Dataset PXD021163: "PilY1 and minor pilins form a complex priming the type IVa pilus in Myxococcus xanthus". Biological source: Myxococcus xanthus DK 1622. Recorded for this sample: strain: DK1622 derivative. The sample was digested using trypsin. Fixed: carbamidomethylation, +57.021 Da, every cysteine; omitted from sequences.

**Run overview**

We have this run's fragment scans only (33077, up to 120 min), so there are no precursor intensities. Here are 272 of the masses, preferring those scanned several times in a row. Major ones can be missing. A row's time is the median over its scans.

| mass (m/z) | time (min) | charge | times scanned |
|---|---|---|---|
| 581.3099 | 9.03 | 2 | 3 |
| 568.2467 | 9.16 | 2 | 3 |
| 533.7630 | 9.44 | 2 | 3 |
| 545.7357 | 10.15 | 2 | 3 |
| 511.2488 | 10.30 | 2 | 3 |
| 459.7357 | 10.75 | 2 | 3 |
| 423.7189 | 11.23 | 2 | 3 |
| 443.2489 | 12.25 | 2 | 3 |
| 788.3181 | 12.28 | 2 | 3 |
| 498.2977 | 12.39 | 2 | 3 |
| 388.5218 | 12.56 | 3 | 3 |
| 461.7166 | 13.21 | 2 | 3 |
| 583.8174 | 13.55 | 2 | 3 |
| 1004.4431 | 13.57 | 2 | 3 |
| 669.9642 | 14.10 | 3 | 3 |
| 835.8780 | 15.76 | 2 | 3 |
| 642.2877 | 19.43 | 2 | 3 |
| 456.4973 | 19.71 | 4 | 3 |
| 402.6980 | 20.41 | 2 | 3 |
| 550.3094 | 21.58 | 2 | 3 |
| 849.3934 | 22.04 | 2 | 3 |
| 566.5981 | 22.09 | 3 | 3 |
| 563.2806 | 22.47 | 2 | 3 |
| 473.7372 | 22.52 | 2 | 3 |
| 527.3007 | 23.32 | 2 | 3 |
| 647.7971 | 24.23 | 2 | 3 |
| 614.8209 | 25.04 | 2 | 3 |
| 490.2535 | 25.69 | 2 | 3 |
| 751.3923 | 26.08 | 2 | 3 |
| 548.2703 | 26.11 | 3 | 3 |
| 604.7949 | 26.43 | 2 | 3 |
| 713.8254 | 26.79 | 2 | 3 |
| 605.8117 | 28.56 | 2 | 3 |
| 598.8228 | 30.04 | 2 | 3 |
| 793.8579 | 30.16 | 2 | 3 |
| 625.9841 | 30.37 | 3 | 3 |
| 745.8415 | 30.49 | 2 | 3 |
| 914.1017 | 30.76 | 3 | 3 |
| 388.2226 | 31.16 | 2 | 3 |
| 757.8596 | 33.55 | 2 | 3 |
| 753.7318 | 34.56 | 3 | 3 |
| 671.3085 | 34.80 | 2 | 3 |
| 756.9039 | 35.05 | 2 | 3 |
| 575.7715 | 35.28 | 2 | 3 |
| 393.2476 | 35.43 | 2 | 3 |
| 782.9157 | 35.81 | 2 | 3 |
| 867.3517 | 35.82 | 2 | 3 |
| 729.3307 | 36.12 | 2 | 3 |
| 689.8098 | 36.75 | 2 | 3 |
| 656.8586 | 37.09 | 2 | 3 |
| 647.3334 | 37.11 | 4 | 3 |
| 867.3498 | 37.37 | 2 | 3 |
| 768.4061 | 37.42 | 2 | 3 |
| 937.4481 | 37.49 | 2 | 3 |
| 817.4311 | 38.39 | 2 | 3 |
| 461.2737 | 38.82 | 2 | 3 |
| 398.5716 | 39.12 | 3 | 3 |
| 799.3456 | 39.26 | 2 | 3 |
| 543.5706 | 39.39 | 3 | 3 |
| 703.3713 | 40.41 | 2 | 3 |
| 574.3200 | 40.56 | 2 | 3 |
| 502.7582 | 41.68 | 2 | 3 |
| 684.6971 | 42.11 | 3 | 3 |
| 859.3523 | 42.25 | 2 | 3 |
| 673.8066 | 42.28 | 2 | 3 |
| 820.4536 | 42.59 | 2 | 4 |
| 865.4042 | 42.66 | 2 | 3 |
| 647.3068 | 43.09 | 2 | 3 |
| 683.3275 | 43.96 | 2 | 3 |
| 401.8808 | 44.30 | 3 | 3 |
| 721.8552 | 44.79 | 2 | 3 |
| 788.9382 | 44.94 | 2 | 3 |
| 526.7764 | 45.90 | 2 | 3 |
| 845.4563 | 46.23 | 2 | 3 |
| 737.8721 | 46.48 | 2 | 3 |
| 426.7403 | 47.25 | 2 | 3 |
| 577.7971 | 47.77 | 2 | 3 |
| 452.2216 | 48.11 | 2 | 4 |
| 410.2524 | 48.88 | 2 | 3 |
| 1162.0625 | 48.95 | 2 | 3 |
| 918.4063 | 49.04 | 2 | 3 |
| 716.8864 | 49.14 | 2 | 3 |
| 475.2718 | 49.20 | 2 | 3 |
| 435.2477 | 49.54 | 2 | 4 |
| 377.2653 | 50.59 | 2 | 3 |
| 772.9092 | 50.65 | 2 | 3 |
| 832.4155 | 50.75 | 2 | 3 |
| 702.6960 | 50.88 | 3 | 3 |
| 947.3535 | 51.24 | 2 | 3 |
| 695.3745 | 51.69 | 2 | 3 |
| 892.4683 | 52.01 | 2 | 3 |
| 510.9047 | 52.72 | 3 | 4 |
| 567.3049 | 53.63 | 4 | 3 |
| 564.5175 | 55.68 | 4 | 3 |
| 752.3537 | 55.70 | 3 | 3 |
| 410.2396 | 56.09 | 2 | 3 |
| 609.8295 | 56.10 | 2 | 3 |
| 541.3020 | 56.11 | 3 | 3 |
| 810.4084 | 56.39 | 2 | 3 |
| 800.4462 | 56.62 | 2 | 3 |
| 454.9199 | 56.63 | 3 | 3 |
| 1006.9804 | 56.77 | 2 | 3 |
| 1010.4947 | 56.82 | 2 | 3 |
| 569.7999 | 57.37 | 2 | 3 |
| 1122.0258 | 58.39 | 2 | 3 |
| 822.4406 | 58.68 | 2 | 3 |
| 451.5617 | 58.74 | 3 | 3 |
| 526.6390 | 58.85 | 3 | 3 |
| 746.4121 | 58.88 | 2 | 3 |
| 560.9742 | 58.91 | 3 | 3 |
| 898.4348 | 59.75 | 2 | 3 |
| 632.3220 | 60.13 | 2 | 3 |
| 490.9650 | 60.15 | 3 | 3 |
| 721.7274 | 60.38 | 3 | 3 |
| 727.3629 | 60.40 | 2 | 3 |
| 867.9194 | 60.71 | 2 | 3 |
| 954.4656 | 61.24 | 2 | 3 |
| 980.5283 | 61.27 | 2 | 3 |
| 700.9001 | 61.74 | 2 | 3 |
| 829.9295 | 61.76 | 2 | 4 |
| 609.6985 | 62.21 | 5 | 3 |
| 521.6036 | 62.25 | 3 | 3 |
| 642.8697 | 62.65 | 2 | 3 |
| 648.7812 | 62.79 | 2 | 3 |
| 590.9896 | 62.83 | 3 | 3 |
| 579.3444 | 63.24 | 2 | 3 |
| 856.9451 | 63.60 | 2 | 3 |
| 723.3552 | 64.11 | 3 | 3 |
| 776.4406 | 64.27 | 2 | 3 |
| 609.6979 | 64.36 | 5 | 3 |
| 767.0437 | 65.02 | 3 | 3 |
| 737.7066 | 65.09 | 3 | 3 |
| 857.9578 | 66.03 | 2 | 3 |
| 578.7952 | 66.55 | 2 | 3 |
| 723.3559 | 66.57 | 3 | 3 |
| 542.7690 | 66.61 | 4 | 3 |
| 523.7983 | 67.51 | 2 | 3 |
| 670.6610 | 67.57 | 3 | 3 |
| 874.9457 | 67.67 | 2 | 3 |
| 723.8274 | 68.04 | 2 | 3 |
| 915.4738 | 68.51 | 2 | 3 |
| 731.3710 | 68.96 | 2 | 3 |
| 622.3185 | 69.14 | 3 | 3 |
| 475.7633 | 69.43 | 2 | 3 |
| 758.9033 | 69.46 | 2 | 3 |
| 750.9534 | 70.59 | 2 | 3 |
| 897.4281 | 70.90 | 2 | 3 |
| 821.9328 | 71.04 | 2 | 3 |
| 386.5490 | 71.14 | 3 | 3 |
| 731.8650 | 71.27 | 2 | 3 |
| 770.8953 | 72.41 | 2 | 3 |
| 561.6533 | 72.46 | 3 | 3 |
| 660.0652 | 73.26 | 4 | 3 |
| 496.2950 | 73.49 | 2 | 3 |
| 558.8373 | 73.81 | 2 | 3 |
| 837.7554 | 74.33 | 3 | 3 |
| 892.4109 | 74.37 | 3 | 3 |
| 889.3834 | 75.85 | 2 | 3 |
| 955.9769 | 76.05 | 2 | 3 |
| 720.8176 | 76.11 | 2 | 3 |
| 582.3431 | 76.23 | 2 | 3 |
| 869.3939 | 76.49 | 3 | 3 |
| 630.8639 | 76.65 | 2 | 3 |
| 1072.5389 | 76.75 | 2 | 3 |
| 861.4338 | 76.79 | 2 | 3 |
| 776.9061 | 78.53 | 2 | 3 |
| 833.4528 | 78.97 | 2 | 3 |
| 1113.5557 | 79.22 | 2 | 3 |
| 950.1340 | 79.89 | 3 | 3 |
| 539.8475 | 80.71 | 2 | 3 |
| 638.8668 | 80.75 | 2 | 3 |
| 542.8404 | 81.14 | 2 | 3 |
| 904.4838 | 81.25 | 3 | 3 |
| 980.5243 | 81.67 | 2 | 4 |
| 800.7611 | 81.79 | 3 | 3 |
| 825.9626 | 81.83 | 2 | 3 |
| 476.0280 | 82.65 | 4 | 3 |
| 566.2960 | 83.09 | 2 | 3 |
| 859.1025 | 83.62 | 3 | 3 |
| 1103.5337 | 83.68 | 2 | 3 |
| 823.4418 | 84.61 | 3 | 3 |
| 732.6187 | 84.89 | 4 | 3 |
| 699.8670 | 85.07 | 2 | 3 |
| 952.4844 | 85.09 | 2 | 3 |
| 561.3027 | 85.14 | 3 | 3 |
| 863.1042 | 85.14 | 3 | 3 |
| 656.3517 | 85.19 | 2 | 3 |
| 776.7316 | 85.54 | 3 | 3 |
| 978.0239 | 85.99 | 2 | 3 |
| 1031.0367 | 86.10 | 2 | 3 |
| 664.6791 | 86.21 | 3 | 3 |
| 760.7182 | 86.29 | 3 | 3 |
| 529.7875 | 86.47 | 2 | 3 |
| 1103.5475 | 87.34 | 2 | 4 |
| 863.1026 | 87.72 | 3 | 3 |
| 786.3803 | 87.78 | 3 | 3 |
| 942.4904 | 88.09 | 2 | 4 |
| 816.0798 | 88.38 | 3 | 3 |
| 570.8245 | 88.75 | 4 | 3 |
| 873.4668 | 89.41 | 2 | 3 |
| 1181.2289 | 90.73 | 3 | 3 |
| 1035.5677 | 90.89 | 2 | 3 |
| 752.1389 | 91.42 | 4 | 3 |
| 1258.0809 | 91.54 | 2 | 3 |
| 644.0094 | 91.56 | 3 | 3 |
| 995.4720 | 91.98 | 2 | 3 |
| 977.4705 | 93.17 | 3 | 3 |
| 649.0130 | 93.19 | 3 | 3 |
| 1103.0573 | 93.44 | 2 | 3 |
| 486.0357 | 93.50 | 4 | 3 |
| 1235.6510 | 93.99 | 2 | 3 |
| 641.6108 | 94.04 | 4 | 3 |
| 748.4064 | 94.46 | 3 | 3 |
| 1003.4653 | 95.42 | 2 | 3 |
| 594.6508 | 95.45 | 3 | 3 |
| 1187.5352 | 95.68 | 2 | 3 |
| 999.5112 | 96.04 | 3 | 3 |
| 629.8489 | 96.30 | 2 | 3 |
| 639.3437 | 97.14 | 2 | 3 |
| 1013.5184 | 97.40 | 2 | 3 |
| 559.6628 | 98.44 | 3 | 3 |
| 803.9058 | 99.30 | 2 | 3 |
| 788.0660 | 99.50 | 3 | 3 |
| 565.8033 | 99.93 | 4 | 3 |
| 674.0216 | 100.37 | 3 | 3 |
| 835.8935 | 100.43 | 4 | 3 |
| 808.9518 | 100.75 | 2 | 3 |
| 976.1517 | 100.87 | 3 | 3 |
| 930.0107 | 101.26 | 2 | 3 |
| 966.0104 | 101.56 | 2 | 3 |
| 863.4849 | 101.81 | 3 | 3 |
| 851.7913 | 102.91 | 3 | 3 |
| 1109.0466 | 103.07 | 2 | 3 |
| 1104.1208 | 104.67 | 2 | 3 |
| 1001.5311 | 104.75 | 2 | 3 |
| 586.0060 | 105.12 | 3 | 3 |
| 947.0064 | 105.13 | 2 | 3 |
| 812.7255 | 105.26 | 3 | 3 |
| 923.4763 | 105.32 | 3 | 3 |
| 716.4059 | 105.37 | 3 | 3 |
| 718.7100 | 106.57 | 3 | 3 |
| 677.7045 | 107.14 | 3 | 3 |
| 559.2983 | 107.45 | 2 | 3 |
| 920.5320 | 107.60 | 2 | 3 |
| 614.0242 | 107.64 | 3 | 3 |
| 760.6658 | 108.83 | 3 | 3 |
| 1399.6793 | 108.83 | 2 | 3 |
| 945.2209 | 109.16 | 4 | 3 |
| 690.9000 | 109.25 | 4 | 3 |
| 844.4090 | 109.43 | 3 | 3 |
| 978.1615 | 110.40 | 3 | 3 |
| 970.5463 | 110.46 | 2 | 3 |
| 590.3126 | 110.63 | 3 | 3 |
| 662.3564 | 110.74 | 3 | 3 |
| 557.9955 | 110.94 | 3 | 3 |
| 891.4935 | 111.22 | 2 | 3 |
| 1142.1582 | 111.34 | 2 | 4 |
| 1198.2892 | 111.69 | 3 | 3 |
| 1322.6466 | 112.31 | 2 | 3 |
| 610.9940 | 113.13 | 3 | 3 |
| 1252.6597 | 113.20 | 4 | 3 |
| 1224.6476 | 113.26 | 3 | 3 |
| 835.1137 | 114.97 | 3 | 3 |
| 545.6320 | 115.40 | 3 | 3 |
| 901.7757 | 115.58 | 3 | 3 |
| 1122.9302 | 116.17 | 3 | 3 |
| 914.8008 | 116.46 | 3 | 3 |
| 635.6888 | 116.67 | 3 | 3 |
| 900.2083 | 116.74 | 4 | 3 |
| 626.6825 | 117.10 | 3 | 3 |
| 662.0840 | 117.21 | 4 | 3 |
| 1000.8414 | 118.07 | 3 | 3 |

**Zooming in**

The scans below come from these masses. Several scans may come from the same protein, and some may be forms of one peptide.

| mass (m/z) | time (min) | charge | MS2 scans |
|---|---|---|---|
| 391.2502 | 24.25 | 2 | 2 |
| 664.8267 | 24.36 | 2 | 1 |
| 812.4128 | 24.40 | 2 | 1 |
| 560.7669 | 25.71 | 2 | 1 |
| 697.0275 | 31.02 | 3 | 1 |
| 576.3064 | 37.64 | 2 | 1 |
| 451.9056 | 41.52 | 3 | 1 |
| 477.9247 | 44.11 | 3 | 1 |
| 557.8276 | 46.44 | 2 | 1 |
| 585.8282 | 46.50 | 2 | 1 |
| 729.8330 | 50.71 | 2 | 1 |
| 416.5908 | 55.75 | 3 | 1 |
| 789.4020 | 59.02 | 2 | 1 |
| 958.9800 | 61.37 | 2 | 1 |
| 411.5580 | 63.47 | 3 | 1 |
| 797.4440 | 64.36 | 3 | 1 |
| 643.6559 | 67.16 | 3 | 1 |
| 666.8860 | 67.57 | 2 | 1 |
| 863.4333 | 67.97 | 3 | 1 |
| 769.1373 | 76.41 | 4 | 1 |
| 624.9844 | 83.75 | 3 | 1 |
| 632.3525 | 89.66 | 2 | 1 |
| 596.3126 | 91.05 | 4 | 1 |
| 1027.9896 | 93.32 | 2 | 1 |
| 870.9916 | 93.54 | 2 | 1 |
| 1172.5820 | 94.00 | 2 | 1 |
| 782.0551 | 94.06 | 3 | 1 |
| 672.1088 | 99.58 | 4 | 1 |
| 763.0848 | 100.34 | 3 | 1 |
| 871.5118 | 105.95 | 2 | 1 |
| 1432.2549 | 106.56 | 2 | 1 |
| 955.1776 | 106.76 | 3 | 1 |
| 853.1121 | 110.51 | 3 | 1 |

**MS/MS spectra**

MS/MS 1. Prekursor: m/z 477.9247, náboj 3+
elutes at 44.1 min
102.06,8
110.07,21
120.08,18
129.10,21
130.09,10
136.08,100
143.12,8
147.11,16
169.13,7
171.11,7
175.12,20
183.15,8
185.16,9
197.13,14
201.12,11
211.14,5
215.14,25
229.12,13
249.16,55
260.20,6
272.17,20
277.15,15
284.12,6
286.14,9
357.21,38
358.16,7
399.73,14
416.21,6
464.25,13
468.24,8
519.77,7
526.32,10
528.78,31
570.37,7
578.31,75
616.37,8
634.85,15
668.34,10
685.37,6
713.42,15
Peak identities: {"y1": 175.12, "y2": 272.17, "y6": 685.37, "y7^2+": 399.73, "y8^2+": 464.25, "y9^2+": 528.78, "y10^2+": 578.31, "y11^2+": 634.85, "b2": 277.15, "y6-NH3": 668.34, "y9-H2O^2+": 519.77, "a2": 249.16, "int. LG-CO": 143.12, "int. LG": 171.11, "int. VE-CO": 201.12, "int. VE": 229.12, "int. VEE": 358.16, "E immonium": 102.06, "Y immonium": 136.08}
Putative IDs:
- YLVEELGAERPR (prob. 99%)

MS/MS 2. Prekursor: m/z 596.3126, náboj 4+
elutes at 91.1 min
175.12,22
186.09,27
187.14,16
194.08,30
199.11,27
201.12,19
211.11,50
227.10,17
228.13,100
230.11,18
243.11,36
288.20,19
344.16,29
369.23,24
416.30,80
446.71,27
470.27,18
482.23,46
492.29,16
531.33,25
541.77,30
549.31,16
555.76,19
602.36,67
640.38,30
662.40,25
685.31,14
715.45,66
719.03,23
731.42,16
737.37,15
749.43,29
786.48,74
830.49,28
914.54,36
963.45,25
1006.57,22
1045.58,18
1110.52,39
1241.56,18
Peak identities: {"y3": 416.30, "y4": 531.33, "y5": 602.36, "y6": 715.45, "y7": 786.48, "y8": 914.54, "y9": 1045.58, "y19^3+": 719.03, "b2": 228.13, "b2-NH3": 211.11, "int. PE-CO": 199.11, "int. PE": 227.10}
Putative IDs:
- VQPENLTHAEAFMQALADLRK (prob. 90%)

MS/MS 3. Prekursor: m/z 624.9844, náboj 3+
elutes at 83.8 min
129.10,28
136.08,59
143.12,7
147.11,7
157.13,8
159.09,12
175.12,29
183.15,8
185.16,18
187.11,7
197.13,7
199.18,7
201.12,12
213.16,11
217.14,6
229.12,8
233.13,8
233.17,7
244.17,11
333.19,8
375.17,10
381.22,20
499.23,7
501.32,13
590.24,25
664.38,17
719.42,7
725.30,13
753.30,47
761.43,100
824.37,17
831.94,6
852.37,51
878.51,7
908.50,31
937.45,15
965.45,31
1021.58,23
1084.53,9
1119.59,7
Peak identities: {"y1": 175.12, "y4": 501.32, "y5": 664.38, "y6": 761.43, "y6^2+": 381.22, "y7": 908.50, "y8": 1021.58, "b5": 590.24, "b6": 753.30, "b7": 852.37, "b8": 965.45, "a7": 824.37, "a8": 937.45, "int. VL-CO": 185.16, "int. VL": 213.16, "int. PYN": 375.17, "Y immonium": 136.08}
Putative IDs:
- RTDGCYVLFPYNLVR (prob. 99%)

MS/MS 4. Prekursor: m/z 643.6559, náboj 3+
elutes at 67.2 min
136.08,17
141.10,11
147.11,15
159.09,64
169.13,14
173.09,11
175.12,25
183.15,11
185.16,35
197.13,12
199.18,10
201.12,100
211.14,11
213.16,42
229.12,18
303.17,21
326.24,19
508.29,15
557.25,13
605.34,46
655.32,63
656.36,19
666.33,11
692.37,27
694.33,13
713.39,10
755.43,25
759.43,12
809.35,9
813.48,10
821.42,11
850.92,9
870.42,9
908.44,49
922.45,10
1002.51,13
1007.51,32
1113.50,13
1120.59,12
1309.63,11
Peak identities: {"y1": 175.12, "y4": 508.29, "y5": 605.34, "y5^2+": 303.17, "y6": 692.37, "y7": 821.42, "y8": 908.44, "y9": 1007.51, "y10": 1120.59, "y14^2+": 850.92, "b2": 229.12, "b6": 809.35, "b7": 922.45, "a2": 201.12, "int. LV-CO": 185.16, "int. LV": 213.16, "Y immonium": 136.08, "W immonium": 159.09}
Putative IDs:
- DLWEQHLVSESPAVYR (prob. 99%)

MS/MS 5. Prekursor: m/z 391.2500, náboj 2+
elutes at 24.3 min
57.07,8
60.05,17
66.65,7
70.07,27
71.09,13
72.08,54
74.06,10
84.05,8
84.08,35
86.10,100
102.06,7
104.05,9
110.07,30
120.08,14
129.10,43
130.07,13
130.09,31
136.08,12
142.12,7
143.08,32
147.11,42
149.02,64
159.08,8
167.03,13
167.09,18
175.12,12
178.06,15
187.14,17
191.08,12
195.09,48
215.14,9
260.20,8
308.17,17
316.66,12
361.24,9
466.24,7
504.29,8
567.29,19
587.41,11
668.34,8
Peak identities: {"y1": 147.11, "y2": 260.20, "y3": 361.24, "y5": 587.41, "b2": 195.09, "b3": 308.17, "y1-H2O": 129.10, "y1-NH3": 130.09, "b5-H2O": 504.29, "a2": 167.09, "T immonium": 74.06, "K-NH3 immonium": 84.08, "L/I immonium": 86.10, "H immonium": 110.07}
Putative IDs:
- GHLITLK (prob. 99%)

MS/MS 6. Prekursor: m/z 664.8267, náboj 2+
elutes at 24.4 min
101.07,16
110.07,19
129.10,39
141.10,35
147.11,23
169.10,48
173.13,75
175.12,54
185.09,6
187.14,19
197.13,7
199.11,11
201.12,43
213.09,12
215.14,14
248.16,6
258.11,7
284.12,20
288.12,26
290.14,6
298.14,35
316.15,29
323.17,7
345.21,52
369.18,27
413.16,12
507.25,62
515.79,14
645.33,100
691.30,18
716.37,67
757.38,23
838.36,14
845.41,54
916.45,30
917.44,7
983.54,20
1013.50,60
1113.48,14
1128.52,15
Peak identities: {"y1": 175.12, "y6": 645.33, "y6^2+": 323.17, "y7": 716.37, "y8": 845.41, "y9": 916.45, "y10": 1013.50, "y10^2+": 507.25, "y11": 1128.52, "b2": 201.12, "b3": 316.15, "b3-H2O": 298.14, "a2": 173.13, "int. PA-CO": 141.10, "int. PA": 169.10, "int. DP-CO": 185.09, "int. DP": 213.09, "int. DPA": 284.12, "int. PAEA": 369.18, "int. DPAE": 413.16}
Putative IDs:
- SLDPAEAPNATSR (prob. 99%)

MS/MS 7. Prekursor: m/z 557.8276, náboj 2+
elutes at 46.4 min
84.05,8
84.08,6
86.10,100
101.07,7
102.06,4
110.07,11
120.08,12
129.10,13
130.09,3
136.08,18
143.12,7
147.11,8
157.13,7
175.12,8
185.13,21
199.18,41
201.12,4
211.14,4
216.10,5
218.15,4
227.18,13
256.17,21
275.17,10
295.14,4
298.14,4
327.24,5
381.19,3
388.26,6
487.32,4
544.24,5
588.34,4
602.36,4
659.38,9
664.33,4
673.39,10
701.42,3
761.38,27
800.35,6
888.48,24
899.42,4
Peak identities: {"y1": 147.11, "y2": 218.15, "y3": 275.17, "y4": 388.26, "y5": 487.32, "y6": 602.36, "y7": 673.39, "y9": 888.48, "b2": 227.18, "y1-H2O": 129.10, "y1-NH3": 130.09, "y2-NH3": 201.12, "a2": 199.18, "int. SQ": 216.10, "Q-NH3 immonium": 84.05, "K-NH3 immonium": 84.08, "L/I immonium": 86.10, "Q immonium": 101.07}
Putative IDs:
- LLSQADVLGAK (prob. 99%)

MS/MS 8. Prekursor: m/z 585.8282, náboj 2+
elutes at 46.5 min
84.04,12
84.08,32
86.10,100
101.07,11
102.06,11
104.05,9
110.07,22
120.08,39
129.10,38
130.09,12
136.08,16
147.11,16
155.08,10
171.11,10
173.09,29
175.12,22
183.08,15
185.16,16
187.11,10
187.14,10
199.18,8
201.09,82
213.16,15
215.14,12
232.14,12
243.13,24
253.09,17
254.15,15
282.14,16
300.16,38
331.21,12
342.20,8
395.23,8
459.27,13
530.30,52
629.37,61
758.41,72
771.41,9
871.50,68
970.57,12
Peak identities: {"y1": 175.12, "y2": 232.14, "y3": 331.21, "y4": 459.27, "y5": 530.30, "y6": 629.37, "y7": 758.41, "y8": 871.50, "y9": 970.57, "b2": 201.09, "b3": 300.16, "b2-H2O": 183.08, "b3-H2O": 282.14, "b4-H2O": 395.23, "a1": 102.06, "a2": 173.09, "int. AV": 171.11, "int. VL-CO": 185.16, "int. VL": 213.16, "int. LE-CO": 215.14, "int. LE": 243.13, "int. VLE": 342.20, "E-H2O immonium": 84.04, "L/I immonium": 86.10, "Q immonium": 101.07}
Putative IDs:
- EAVLEVAQVGR (prob. 99%)

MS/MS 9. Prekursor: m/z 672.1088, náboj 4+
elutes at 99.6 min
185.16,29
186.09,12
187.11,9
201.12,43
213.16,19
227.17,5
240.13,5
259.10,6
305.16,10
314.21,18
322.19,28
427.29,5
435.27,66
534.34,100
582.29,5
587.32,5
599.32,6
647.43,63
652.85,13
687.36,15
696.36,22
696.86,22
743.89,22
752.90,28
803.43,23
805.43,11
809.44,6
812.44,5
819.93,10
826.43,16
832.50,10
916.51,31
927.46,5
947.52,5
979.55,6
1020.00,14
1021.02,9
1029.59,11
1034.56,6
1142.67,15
Peak identities: {"y2": 322.19, "y3": 435.27, "y4": 534.34, "y5": 647.43, "y7": 832.50, "y8": 947.52, "y9": 1034.56, "b5": 599.32, "b6": 696.36, "b7": 809.44, "b9": 979.55, "b11^2+": 587.32, "b12^2+": 652.85, "b14^2+": 752.90, "b15^2+": 826.43, "b17^2+": 927.46, "b19^2+": 1020.00, "y2-NH3": 305.16, "b2-H2O": 240.13, "b5-NH3": 582.29, "b13-H2O^2+": 687.36, "b14-H2O^2+": 743.89, "int. LV-CO": 185.16, "int. GQ": 186.09, "int. SL": 201.12, "int. LV": 213.16}
Putative IDs:
- KEVQNPLVAHGMSLFSDGQLVIFR (prob. 99%)

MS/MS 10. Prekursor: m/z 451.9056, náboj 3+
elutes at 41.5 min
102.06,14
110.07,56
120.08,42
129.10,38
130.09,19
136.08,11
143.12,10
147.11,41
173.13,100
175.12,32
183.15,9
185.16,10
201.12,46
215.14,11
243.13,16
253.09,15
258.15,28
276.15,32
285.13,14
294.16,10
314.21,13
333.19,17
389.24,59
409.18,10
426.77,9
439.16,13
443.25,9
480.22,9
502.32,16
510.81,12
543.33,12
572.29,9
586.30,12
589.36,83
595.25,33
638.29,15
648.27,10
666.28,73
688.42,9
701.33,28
Peak identities: {"y1": 147.11, "y2": 276.15, "y3": 389.24, "y4": 502.32, "y5": 589.36, "y6": 688.42, "b3": 294.16, "b4": 409.18, "b5": 480.22, "b6": 595.25, "b7": 666.28, "y1-NH3": 130.09, "y2-H2O": 258.15, "b7-H2O": 648.27, "a2": 129.10, "a7": 638.29, "int. SI-CO": 173.13, "int. SI": 201.12, "int. LE-CO": 215.14, "int. LE": 243.13, "int. HD": 253.09, "int. SIL": 314.21, "int. HDAD": 439.16, "int. SILE": 443.25, "E immonium": 102.06, "H immonium": 110.07}
Putative IDs:
- GVHDADAVSILEK (prob. 99%)

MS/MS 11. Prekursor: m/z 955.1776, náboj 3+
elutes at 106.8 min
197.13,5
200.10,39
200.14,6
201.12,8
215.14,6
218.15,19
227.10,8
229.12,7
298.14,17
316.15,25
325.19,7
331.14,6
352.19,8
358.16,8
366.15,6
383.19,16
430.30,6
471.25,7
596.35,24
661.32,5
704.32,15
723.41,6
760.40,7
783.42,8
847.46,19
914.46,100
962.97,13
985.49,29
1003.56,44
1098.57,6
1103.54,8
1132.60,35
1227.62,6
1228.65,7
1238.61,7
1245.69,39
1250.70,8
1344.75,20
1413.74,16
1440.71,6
Peak identities: {"y6": 704.32, "y8": 914.46, "y9": 985.49, "y10": 1098.57, "y11": 1227.62, "y13": 1413.74, "b2": 229.12, "b3": 358.16, "b4": 471.25, "b7": 783.42, "a2": 201.12, "int. SVE-H2O": 298.14, "int. SVE": 316.15, "int. PVQ": 325.19}
Putative IDs:
- LDELLAQLEPVQTSVELAPLGEDVER (prob. 50%)
- LDELLAQLEPVQTSVELAPLGEDIDR (prob. 40%)
The fragments do not clearly separate these candidates.

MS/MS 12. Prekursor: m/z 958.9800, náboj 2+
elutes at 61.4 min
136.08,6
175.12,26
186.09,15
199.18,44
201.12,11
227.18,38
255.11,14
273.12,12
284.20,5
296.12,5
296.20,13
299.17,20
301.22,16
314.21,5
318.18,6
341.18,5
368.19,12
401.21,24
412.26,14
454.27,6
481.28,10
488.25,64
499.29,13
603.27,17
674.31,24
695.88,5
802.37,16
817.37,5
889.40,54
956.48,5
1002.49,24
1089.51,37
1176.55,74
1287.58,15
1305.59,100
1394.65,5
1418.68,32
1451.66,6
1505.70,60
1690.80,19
Peak identities: {"y1": 175.12, "y3": 401.21, "y4": 488.25, "y5": 603.27, "y6": 674.31, "y7": 802.37, "y8": 889.40, "y9": 1002.49, "y10": 1089.51, "y11": 1176.55, "y12": 1305.59, "y13": 1418.68, "y14": 1505.70, "y16": 1690.80, "b2": 227.18, "b3": 284.20, "b4": 412.26, "b5": 499.29, "y12-H2O": 1287.58, "b5-H2O": 481.28, "a2": 199.18, "int. GQ": 186.09, "int. SI": 201.12, "int. GQS-H2O": 255.11, "int. GQS": 273.12, "int. LGQ": 299.17}
Putative IDs:
- LLGQSIESSLSQADSPER (prob. 99%)

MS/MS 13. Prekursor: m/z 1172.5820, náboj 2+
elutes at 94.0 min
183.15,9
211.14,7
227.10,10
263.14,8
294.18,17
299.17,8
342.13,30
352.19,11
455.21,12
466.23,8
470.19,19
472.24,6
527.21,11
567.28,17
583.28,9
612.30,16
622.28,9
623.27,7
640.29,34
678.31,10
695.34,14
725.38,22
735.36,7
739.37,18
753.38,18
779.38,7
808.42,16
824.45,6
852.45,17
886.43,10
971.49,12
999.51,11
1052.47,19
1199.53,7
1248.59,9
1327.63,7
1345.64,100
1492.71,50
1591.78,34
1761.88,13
Peak identities: {"y2": 294.18, "y4": 466.23, "y5": 567.28, "y6": 695.34, "y7": 808.42, "y8": 971.49, "y11": 1248.59, "y12": 1345.64, "y13": 1492.71, "y14": 1591.78, "y16": 1761.88, "b2": 211.14, "b4": 455.21, "b5": 583.28, "b6": 640.29, "b7": 753.38, "b8": 852.45, "b9": 999.51, "y6-NH3": 678.31, "y12-H2O": 1327.63, "b6-H2O": 622.28, "b6-NH3": 623.27, "b7-H2O": 735.36, "a2": 183.15, "a6": 612.30, "a7": 725.38, "int. PE": 227.10, "int. QGI": 299.17, "int. PED": 342.13, "int. PEDQ": 470.19, "int. PEDQG": 527.21}
Putative IDs:
- LPEDQGIVFPGGYYLQTGDFK (prob. 99%)

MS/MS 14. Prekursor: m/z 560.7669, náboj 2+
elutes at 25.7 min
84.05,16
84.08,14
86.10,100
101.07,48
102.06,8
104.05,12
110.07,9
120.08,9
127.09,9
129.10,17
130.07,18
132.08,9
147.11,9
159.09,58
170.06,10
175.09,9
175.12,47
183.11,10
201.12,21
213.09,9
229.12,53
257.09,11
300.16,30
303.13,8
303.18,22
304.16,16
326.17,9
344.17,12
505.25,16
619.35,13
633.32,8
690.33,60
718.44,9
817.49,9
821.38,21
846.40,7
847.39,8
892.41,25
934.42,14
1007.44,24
Peak identities: {"y1": 175.12, "y4": 505.25, "y5": 633.32, "y6": 690.33, "y7": 821.38, "y8": 892.41, "y9": 1007.44, "b2": 229.12, "b3": 300.16, "a2": 201.12, "Q-NH3 immonium": 84.05, "L/I immonium": 86.10, "Q immonium": 101.07, "M immonium": 104.05}
Putative IDs:
- IDAMGQACVR (prob. 99%)

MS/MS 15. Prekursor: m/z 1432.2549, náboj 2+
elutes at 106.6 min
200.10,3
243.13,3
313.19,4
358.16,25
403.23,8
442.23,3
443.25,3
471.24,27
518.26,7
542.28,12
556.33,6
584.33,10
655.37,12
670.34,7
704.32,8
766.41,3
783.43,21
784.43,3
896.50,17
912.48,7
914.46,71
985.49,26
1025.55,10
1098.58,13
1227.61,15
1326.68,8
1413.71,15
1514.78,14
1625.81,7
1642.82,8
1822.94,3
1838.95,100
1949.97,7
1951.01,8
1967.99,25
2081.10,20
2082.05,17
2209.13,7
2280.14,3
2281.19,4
Peak identities: {"y3": 403.23, "y4": 518.26, "y6": 704.32, "y8": 914.46, "y9": 985.49, "y10": 1098.58, "y11": 1227.61, "y12": 1326.68, "y13": 1413.71, "y14": 1514.78, "y15": 1642.82, "y17": 1838.95, "y18": 1967.99, "y19": 2081.10, "y20": 2209.13, "y21": 2280.14, "b3": 358.16, "b4": 471.24, "b5": 584.33, "b6": 655.37, "b7": 783.43, "b8": 896.50, "b9": 1025.55, "y15-NH3": 1625.81, "y18-H2O": 1949.97, "b7-NH3": 766.41, "a4": 443.25, "a5": 556.33, "int. AQ": 200.10, "int. EL": 243.13, "int. LAQ": 313.19, "int. AQLE": 442.23}
Putative IDs:
- LDELLAQLEPVQTSVELAPLGEDVER (prob. 60%)
- LDELLAQLEPVQTSVELAPLGEDIDR (prob. 40%)
The fragments do not clearly separate these candidates.

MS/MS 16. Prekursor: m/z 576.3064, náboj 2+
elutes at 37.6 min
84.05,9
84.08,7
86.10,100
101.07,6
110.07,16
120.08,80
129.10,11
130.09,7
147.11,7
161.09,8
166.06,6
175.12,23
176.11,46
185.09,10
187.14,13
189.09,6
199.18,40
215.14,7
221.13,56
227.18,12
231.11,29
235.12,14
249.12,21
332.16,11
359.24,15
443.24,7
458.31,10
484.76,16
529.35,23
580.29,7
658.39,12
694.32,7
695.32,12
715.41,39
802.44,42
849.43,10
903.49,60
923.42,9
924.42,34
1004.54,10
Peak identities: {"y1": 175.12, "y3": 359.24, "y4": 458.31, "y5": 529.35, "y6": 658.39, "y7": 715.41, "y8": 802.44, "y9": 903.49, "y10": 1004.54, "b2": 249.12, "y9-H2O^2+": 443.24, "b2-H2O": 231.11, "b3-H2O": 332.16, "a2": 221.13, "int. TS-CO": 161.09, "int. TS": 189.09, "E-H2O immonium": 84.05, "L/I immonium": 86.10, "F immonium": 120.08}
Putative IDs:
- FTTSGEAVALR (prob. 99%)

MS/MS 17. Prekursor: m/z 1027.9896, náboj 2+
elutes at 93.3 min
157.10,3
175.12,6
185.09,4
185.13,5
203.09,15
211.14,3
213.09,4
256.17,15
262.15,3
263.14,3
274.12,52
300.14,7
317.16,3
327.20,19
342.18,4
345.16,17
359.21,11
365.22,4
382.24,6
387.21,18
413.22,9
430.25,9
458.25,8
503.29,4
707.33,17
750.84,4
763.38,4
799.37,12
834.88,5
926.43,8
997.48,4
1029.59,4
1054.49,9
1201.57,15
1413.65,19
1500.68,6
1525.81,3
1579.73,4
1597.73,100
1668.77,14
Peak identities: {"y1": 175.12, "y2": 262.15, "y4": 503.29, "y6": 763.38, "y7": 926.43, "y8": 997.48, "y9": 1054.49, "y10": 1201.57, "y12": 1413.65, "y12^2+": 707.33, "y13": 1500.68, "y13^2+": 750.84, "y14": 1597.73, "y14^2+": 799.37, "y15": 1668.77, "y15^2+": 834.88, "b2": 203.09, "b3": 274.12, "b4": 387.21, "b5": 458.25, "y14-H2O": 1579.73, "a4": 359.21, "a5": 430.25, "int. PS-CO": 157.10, "int. PS": 185.09, "int. AL": 185.13, "int. PD": 213.09, "int. AAL": 256.17, "int. AALA": 327.20}
Putative IDs:
- MAALAPSPDFGAYMEQLSR (prob. 99%)

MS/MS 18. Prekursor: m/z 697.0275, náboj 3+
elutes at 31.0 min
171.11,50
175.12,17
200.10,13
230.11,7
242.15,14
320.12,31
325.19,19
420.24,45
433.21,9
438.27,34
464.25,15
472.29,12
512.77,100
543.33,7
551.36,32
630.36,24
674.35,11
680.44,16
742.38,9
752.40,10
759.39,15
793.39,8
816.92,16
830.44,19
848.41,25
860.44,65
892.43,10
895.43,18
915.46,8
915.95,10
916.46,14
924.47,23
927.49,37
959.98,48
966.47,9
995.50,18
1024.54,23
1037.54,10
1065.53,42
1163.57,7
Peak identities: {"y1": 175.12, "y4": 472.29, "y5": 543.33, "y6": 630.36, "y7": 759.39, "y8": 830.44, "y9": 927.49, "y9^2+": 464.25, "y10": 1024.54, "y10^2+": 512.77, "y13^2+": 674.35, "y14^2+": 752.40, "y15^2+": 816.92, "y16^2+": 860.44, "y17^2+": 924.47, "y18^2+": 959.98, "y19^2+": 995.50, "b2": 171.11, "b3": 242.15, "b7": 742.38, "b10": 1065.53, "y17-H2O^2+": 915.46, "y17-NH3^2+": 915.95, "a10": 1037.54, "int. AQ": 200.10, "y17-NH3^2+ iso1": 916.46}
Putative IDs:
- VAAQSERPPEPPAESAPTVR (prob. 99%)

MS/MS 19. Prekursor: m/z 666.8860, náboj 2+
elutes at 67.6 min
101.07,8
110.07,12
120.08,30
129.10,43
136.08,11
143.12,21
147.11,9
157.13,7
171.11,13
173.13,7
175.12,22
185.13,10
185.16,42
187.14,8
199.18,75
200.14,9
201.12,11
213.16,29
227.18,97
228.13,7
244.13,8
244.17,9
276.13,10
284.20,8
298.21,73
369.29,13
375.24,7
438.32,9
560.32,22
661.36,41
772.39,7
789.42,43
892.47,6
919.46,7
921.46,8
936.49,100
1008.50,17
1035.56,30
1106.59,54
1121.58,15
Peak identities: {"y1": 175.12, "y3": 375.24, "y5": 560.32, "y6": 661.36, "y7": 789.42, "y8": 936.49, "y9": 1035.56, "y10": 1106.59, "b2": 227.18, "b3": 298.21, "y7-NH3": 772.39, "y8-NH3": 919.46, "a2": 199.18, "int. AV-CO": 143.12, "int. LA-CO": 157.13, "int. AV": 171.11, "int. SL-CO": 173.13, "int. LA": 185.13, "int. SL": 201.12, "int. FQ": 276.13, "int. LAV": 284.20, "Q immonium": 101.07, "F immonium": 120.08}
Putative IDs:
- LLAVFQTGQSLR (prob. 99%)

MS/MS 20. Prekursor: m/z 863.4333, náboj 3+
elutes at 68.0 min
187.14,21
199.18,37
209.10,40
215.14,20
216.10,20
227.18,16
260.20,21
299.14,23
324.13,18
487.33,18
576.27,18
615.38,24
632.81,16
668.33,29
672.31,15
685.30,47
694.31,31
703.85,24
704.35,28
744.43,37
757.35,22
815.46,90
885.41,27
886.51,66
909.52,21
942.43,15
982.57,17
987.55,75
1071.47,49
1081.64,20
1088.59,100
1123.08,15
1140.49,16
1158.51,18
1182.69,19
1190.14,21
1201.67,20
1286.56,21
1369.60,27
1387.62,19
Peak identities: {"y2": 260.20, "y3^2+": 187.14, "y4": 487.33, "y5": 615.38, "y6": 744.43, "y7": 815.46, "y9": 987.55, "y10": 1088.59, "y11": 1201.67, "b2": 227.18, "b6": 757.35, "b7": 885.41, "b8": 942.43, "b9": 1071.47, "b10": 1158.51, "b11": 1286.56, "b12": 1387.62, "b12^2+": 694.31, "b10-H2O": 1140.49, "b12-H2O": 1369.60, "b12-H2O^2+": 685.30, "a2": 199.18, "int. TL": 215.14, "int. SQ": 216.10}
Putative IDs:
- LIDDHYQGESQTLTTAAEQNLLK (prob. 99%)

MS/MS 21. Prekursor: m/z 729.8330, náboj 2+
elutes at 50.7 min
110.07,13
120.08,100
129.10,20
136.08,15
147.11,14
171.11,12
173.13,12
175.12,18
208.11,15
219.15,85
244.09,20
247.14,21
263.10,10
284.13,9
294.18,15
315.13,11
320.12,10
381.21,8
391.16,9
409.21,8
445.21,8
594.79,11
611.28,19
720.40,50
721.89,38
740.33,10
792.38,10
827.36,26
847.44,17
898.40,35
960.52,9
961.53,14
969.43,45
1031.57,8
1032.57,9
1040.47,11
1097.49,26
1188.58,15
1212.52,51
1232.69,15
Peak identities: {"y1": 147.11, "y2": 294.18, "y5": 611.28, "y6": 740.33, "y7": 827.36, "y8": 898.40, "y9": 969.43, "y10": 1040.47, "y11": 1097.49, "y12": 1212.52, "b2": 247.14, "y1-H2O": 129.10, "a2": 219.15, "int. DGA": 244.09, "int. FD": 263.10, "int. DGAA": 315.13, "int. FDG": 320.12, "int. FDGA": 391.16, "F immonium": 120.08}
Putative IDs:
- VFDGAAASEGMEFK (prob. 99%)

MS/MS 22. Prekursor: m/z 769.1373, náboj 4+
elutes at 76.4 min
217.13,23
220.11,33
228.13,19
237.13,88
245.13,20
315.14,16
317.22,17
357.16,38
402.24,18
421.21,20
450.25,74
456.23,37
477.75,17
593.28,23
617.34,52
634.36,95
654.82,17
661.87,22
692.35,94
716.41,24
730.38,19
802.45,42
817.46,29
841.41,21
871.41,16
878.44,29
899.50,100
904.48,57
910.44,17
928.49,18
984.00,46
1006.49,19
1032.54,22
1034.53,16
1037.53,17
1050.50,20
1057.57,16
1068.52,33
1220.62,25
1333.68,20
Peak identities: {"y3": 317.22, "y6": 634.36, "y8": 802.45, "y9": 899.50, "y9^2+": 450.25, "y11": 1057.57, "y20^2+": 984.00, "y21^2+": 1034.53, "b2": 237.13, "b5": 593.28, "b6": 692.35, "b7": 878.44, "b8": 1006.49, "y6-NH3": 617.34, "int. PF-CO": 217.13, "int. PF": 245.13, "int. WQ": 315.14, "int. PMQ": 357.16, "int. PMQV": 456.23}
Putative IDs:
- VHPMQVWQTPFVSAEHAAGTPPAPGYLGK (prob. 90%)
Probable second peptide in the scan: QVESTVQSLLSTQSTVSQLNR/3 at m/z 769.07, with b2 228.13, y3 402.24, y6 716.41, y7 817.46, y8 904.48, y9 1032.54, y11 1220.62

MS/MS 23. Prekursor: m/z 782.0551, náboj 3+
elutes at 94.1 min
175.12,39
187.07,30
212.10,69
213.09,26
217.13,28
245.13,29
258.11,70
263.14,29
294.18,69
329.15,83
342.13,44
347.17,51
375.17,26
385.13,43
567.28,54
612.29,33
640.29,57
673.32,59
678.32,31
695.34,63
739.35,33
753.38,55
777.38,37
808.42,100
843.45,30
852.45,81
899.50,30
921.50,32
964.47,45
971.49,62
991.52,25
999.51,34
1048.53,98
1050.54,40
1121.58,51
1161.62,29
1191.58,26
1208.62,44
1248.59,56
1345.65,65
The same neutral mass as scan 13, at another charge and at about the same time. The peaks in common include that scan's b9, y2, y5, y6, y7, y8, y11 and y12.
Peak identities: {"y2": 294.18, "y5": 567.28, "y6": 695.34, "y7": 808.42, "y8": 971.49, "y10": 1191.58, "y11": 1248.59, "y12": 1345.65, "y12^2+": 673.32, "b6": 640.29, "b7": 753.38, "b8": 852.45, "b9": 999.51, "int. PGG": 212.10, "int. FP-CO": 217.13, "int. FP": 245.13, "int. PED": 342.13, "int. PGGY": 375.17}
Putative IDs:
- LPEDQGIVFPGGYYLQTGDFK (prob. 99%)

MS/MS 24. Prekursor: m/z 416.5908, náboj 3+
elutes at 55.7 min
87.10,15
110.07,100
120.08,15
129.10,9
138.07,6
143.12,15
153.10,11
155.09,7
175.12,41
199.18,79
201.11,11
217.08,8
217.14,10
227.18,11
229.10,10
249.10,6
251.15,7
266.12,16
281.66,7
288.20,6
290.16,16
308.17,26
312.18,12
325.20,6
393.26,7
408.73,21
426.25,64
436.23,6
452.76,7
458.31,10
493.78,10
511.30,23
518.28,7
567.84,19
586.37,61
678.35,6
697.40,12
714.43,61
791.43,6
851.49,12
Peak identities: {"y1": 175.12, "y2": 288.20, "y4": 458.31, "y6": 586.37, "y7": 714.43, "y8": 851.49, "y8^2+": 426.25, "y10^2+": 511.30, "y11^2+": 567.84, "b2": 227.18, "y7-NH3": 697.40, "a2": 199.18, "int. LH": 251.15, "int. HQ": 266.12, "int. GLH": 308.17, "int. GLHQ": 436.23, "H immonium": 110.07}
Putative IDs:
- LLGLHQGAGLLR (prob. 99%)

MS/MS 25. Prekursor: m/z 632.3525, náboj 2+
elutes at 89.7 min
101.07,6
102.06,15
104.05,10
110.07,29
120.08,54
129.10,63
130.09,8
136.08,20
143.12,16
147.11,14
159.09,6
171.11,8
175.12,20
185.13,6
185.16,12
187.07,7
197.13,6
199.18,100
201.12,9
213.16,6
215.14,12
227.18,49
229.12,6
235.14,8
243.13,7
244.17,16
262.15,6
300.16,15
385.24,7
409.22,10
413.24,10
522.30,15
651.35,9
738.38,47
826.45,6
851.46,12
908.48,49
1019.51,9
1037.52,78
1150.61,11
Peak identities: {"y1": 175.12, "y2": 262.15, "y3": 409.22, "y4": 522.30, "y5": 651.35, "y6": 738.38, "y7": 851.46, "y8": 908.48, "y9": 1037.52, "y10": 1150.61, "b2": 227.18, "b4": 413.24, "y9-H2O": 1019.51, "a2": 199.18, "a4": 385.24, "int. GI-CO": 143.12, "int. GI": 171.11, "int. EG": 187.07, "int. IS": 201.12, "int. LE-CO": 215.14, "int. LE": 243.13, "int. LEG": 300.16, "E immonium": 102.06, "F immonium": 120.08}
Putative IDs:
- ILEGISELFSR (prob. 99%)

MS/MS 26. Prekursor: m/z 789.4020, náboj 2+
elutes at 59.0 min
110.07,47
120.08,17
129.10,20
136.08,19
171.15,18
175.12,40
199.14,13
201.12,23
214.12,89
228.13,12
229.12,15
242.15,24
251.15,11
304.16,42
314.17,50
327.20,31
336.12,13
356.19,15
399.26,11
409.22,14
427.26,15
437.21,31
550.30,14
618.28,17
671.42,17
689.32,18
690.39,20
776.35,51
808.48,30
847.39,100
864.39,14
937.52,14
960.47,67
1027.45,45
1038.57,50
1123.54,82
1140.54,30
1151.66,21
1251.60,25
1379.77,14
Peak identities: {"y1": 175.12, "y2": 304.16, "y5": 618.28, "y6": 689.32, "y7": 776.35, "y8": 847.39, "y9": 960.47, "y10": 1123.54, "y11": 1251.60, "b2": 214.12, "b3": 327.20, "int. NL": 228.13, "int. LQ": 242.15, "int. NLQ": 356.19, "Y immonium": 136.08}
Putative IDs:
- VNLQYIASAAQDER (prob. 99%)
Probable second peptide in the scan: VVDLLTEHAQVVVR/2 at m/z 789.45, with b2 199.14, b3 314.17, b4 427.26, y6 671.42, y7 808.48, y8 937.52, y9 1038.57, y10 1151.66, y12 1379.77

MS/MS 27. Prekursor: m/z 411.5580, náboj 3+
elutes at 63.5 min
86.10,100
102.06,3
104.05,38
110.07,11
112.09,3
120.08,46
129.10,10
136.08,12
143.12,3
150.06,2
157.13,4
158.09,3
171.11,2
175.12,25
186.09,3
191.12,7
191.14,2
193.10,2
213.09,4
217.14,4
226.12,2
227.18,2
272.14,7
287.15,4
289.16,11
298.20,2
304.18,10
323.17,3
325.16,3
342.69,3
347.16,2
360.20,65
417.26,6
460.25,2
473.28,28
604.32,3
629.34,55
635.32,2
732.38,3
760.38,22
Peak identities: {"y1": 175.12, "y2": 289.16, "y3": 360.20, "y4": 473.28, "y5": 604.32, "b2": 304.18, "b3": 417.26, "b5": 629.34, "b6": 760.38, "y1-NH3": 158.09, "y2-NH3": 272.14, "b2-NH3": 287.15, "int. AN": 186.09, "int. PD": 213.09, "L/I immonium": 86.10, "M immonium": 104.05, "R-NH3 immonium": 112.09, "F immonium": 120.08}
Putative IDs:
- FRIPDMLANR (prob. 99%)

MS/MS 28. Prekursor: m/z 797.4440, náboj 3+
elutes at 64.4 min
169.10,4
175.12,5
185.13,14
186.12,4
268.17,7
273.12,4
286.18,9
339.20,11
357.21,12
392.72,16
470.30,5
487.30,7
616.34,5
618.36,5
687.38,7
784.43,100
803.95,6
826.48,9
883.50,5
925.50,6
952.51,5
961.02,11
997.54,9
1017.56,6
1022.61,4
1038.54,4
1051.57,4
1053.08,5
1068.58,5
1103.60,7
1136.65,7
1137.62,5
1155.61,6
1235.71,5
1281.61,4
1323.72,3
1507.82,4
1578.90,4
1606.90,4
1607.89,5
Peak identities: {"y1": 175.12, "y4": 487.30, "y5": 616.34, "y6": 687.38, "y7": 784.43, "y7^2+": 392.72, "y8": 883.50, "y9": 997.54, "y10": 1068.58, "y11": 1155.61, "y17^2+": 925.50, "y18^2+": 961.02, "y19^2+": 1017.56, "y20^2+": 1053.08, "y21^2+": 1103.60, "b2": 185.13, "b3": 286.18, "b4": 357.21, "b5": 470.30, "b8": 826.48, "b10": 1022.61, "b11": 1136.65, "b12": 1235.71, "b12^2+": 618.36, "b15": 1507.82, "b16": 1606.90, "b16^2+": 803.95, "b19^2+": 952.51, "b3-H2O": 268.17, "b4-H2O": 339.20, "a16": 1578.90, "int. PA": 169.10, "int. SAN": 273.12, "b16 iso1": 1607.89}
Putative IDs:
- AITALAERPVNVSANVPAEALQR (prob. 99%)

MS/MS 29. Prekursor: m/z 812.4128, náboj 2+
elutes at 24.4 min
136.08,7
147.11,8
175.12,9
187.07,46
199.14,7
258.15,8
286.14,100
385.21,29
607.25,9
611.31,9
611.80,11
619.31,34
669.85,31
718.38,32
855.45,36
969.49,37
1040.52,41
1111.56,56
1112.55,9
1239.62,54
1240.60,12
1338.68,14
Peak identities: {"y1": 175.12, "y6": 619.31, "y7": 718.38, "y8": 855.45, "y9": 969.49, "y10": 1040.52, "y11": 1111.56, "y12": 1239.62, "y13": 1338.68, "y13^2+": 669.85, "b2": 187.07, "b3": 286.14, "b4": 385.21, "y12-H2O^2+": 611.31, "y12-NH3^2+": 611.80, "a3": 258.15, "int. VV": 199.14}
Putative IDs:
- DAVVQAANHVSASQAR (prob. 99%)

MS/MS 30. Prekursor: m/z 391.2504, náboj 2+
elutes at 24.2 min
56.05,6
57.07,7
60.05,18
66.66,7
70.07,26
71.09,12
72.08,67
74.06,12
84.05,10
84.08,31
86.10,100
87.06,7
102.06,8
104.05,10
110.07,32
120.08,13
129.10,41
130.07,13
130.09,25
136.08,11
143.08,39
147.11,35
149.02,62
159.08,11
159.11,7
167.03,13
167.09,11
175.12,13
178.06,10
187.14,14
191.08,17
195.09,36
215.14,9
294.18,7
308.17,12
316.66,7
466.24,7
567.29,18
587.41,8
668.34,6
The same precursor as scan 5 and at about the same time. Recurring here: scan 5's b2, b3, y1 and y5.
Peak identities: {"y1": 147.11, "y5": 587.41, "b2": 195.09, "b3": 308.17, "y1-H2O": 129.10, "y1-NH3": 130.09, "a2": 167.09, "T immonium": 74.06, "K-NH3 immonium": 84.08, "L/I immonium": 86.10, "H immonium": 110.07}
Putative IDs:
- GHLITLK (prob. 95%)

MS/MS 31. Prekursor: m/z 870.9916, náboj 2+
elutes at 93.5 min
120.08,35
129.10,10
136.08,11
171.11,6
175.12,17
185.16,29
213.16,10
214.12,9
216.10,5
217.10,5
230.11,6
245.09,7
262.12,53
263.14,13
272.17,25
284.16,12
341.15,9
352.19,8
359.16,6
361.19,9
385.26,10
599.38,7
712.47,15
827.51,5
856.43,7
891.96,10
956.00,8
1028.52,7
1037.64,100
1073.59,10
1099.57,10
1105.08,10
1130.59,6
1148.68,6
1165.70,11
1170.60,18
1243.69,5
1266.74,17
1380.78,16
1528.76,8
Peak identities: {"y1": 175.12, "y2": 272.17, "y3": 385.26, "y5": 599.38, "y6": 712.47, "y9": 1037.64, "y10": 1165.70, "y11": 1266.74, "y12": 1380.78, "b2": 262.12, "b3": 361.19, "b2-NH3": 245.09, "int. NV": 214.12, "int. NT": 216.10, "int. TQ": 230.11, "F immonium": 120.08}
Putative IDs:
- FNVNTQPLDLTLLPR (prob. 90%)

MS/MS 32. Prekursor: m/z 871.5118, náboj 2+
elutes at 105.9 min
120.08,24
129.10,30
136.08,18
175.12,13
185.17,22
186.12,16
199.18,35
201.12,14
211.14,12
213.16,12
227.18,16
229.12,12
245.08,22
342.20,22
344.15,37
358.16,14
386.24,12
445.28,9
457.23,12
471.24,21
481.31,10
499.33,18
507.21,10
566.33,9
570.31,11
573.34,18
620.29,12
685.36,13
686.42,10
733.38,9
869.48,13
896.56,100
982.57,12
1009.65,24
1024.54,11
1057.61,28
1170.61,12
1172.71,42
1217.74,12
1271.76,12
Peak identities: {"y4": 445.28, "y6": 573.34, "y7": 686.42, "y9": 896.56, "y10": 1009.65, "y11": 1172.71, "y12": 1271.76, "b2": 227.18, "b3": 342.20, "b4": 471.24, "b5": 570.31, "b6": 733.38, "y1-H2O": 129.10, "y2-NH3": 201.12, "a2": 199.18, "int. LP": 211.14, "int. ID": 229.12, "int. DE": 245.08, "int. DEV": 344.15, "int. IDE": 358.16, "int. IDEV": 457.23, "int. DEVY": 507.21, "int. PLIGAN": 566.33, "Y immonium": 136.08}
Putative IDs:
- LIDEVYLPLIGANLAK (prob. 99%)

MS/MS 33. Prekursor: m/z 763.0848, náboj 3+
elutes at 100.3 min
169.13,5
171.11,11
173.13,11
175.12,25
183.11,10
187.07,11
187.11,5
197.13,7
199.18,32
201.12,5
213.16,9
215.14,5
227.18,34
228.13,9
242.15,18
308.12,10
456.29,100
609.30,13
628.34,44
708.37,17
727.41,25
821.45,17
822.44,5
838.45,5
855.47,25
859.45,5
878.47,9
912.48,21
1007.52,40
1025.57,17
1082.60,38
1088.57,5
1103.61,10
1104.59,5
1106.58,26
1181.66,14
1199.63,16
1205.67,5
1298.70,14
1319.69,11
Peak identities: {"y1": 175.12, "y4": 456.29, "y6": 628.34, "y7": 727.41, "y8": 855.47, "y10": 1025.57, "y11": 1082.60, "y12": 1181.66, "b6": 609.30, "b7": 708.37, "b8": 821.45, "b9": 878.47, "b10": 1007.52, "b11": 1106.58, "b12": 1205.67, "b14": 1319.69, "y8-NH3": 838.45, "b11-H2O": 1088.57, "int. GL": 171.11, "int. GE": 187.07, "int. VL": 213.16, "int. QV": 228.13, "int. LQ": 242.15}
Putative IDs:
- TAHGLEVLGEVVGGLQVGDPLAR (prob. 99%)

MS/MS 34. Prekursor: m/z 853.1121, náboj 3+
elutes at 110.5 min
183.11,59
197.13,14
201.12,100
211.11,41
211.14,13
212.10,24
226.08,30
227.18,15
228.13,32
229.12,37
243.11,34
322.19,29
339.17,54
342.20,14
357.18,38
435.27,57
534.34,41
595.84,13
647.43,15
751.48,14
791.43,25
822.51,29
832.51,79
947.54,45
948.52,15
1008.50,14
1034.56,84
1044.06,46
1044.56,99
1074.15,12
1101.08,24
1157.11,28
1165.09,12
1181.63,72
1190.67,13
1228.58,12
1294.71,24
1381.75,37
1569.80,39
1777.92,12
Relative to scan 9, the neutral mass is about 128.09 Da lighter. The peaks in common include that scan's y2, y3, y4, y5, y7, y8 and y9.
Peak identities: {"y2": 322.19, "y3": 435.27, "y4": 534.34, "y5": 647.43, "y7": 832.51, "y8": 947.54, "y9": 1034.56, "y10": 1181.63, "y11": 1294.71, "y12": 1381.75, "y14": 1569.80, "y16": 1777.92, "y19^2+": 1044.06, "y20^2+": 1101.08, "b2": 229.12, "b3": 357.18, "b2-H2O": 211.11, "b3-H2O": 339.17, "a2": 201.12, "int. PL": 211.14, "int. NP": 212.10, "int. VQ": 228.13, "int. QN": 243.11, "y19^2+ iso1": 1044.56}
Putative IDs:
- EVQNPLVAHGMSLFSDGQLVIFR (prob. 99%)

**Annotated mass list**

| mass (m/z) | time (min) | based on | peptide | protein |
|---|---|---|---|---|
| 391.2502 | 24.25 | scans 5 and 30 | GHLITLK | DNA repair protein (Q1D6G1) |
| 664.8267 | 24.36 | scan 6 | SLDPAEAPNATSR | DNA repair protein (Q1D6G1) |
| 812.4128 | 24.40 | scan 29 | DAVVQAANHVSASQAR | DNA repair protein (Q1D6G1) |
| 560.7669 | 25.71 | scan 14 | IDAMGQACVR | DNA repair protein (Q1D6G1) |
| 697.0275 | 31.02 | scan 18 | VAAQSERPPEPPAESAPTVR | DNA repair protein (Q1D6G1) |
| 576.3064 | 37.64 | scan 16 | FTTSGEAVALR | DNA repair protein (Q1D6G1) |
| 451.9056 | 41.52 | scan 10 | GVHDADAVSILEK | DNA repair protein (Q1D6G1) |
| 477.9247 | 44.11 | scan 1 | YLVEELGAERPR | DNA repair protein (Q1D6G1) |
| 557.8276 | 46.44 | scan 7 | LLSQADVLGAK | DNA repair protein (Q1D6G1) |
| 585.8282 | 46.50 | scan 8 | EAVLEVAQVGR | DNA repair protein (Q1D6G1) |
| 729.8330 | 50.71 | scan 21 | VFDGAAASEGMEFK | DNA repair protein (Q1D6G1) |
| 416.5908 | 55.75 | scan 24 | LLGLHQGAGLLR | DNA repair protein (Q1D6G1) |
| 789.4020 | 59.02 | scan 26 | VNLQYIASAAQDER | DNA repair protein (Q1D6G1) |
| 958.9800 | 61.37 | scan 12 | LLGQSIESSLSQADSPER | DNA repair protein (Q1D6G1) |
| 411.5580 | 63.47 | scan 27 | FRIPDMLANR | DNA repair protein (Q1D6G1) |
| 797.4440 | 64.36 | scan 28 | AITALAERPVNVSANVPAEALQR | DNA repair protein (Q1D6G1) |
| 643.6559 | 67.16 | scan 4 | DLWEQHLVSESPAVYR | DNA repair protein (Q1D6G1) |
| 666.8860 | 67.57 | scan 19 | LLAVFQTGQSLR | DNA repair protein (Q1D6G1) |
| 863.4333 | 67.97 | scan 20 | LIDDHYQGESQTLTTAAEQNLLK | DNA repair protein (Q1D6G1) |
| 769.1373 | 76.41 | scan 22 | VHPMQVWQTPFVSAEHAAGTPPAPGYLGK | DNA repair protein (Q1D6G1) |
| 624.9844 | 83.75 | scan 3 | RTDGCYVLFPYNLVR | DNA repair protein (Q1D6G1) |
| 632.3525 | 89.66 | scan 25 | ILEGISELFSR | DNA repair protein (Q1D6G1) |
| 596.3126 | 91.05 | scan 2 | VQPENLTHAEAFMQALADLRK | DNA repair protein (Q1D6G1) |
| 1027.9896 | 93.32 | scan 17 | MAALAPSPDFGAYMEQLSR | DNA repair protein (Q1D6G1) |
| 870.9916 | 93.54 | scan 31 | FNVNTQPLDLTLLPR | DNA repair protein (Q1D6G1) |
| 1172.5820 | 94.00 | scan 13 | LPEDQGIVFPGGYYLQTGDFK | DNA repair protein (Q1D6G1) |
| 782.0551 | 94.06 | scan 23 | LPEDQGIVFPGGYYLQTGDFK | DNA repair protein (Q1D6G1) |
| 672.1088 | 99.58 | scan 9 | KEVQNPLVAHGMSLFSDGQLVIFR | DNA repair protein (Q1D6G1) |
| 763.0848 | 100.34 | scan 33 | TAHGLEVLGEVVGGLQVGDPLAR | DNA repair protein (Q1D6G1) |
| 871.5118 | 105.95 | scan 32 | LIDEVYLPLIGANLAK | DNA repair protein (Q1D6G1) |
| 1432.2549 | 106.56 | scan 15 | LDELLAQLEPVQTSVELAPLGEDVER (uncertain) | DNA repair protein (Q1D6G1), if the peptide is right |
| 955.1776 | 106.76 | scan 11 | LDELLAQLEPVQTSVELAPLGEDVER (only a guess) | DNA repair protein (Q1D6G1), if the peptide is right |
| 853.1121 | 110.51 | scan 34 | EVQNPLVAHGMSLFSDGQLVIFR | DNA repair protein (Q1D6G1) |

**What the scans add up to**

- Scans 1, 2, 3, 4, 5, 6, 7, 8, 9, 10, 12, 13, 14, 16, 17, 18, 19, 20, 21, 22, 23, 24, 25, 26, 27, 28, 29, 30, 31, 32, 33 and 34: 30 peptides of DNA repair protein (MXAN_3572, Q1D6G1). These scans cover residues 29-39, 159-170, 304-348, 366-404, 413-441, 541-561, 564-570, 641-663, 666-676, 706-723, 873-887, 914-929, 981-1005, 1083-1105, 1260-1275, 1331-1343, 1421-1430, 1519-1532, 1567-1589, 1645-1660, 1679-1689 and 1731-1792 of its 1855 residues. Scans 11 and 15 may belong here too.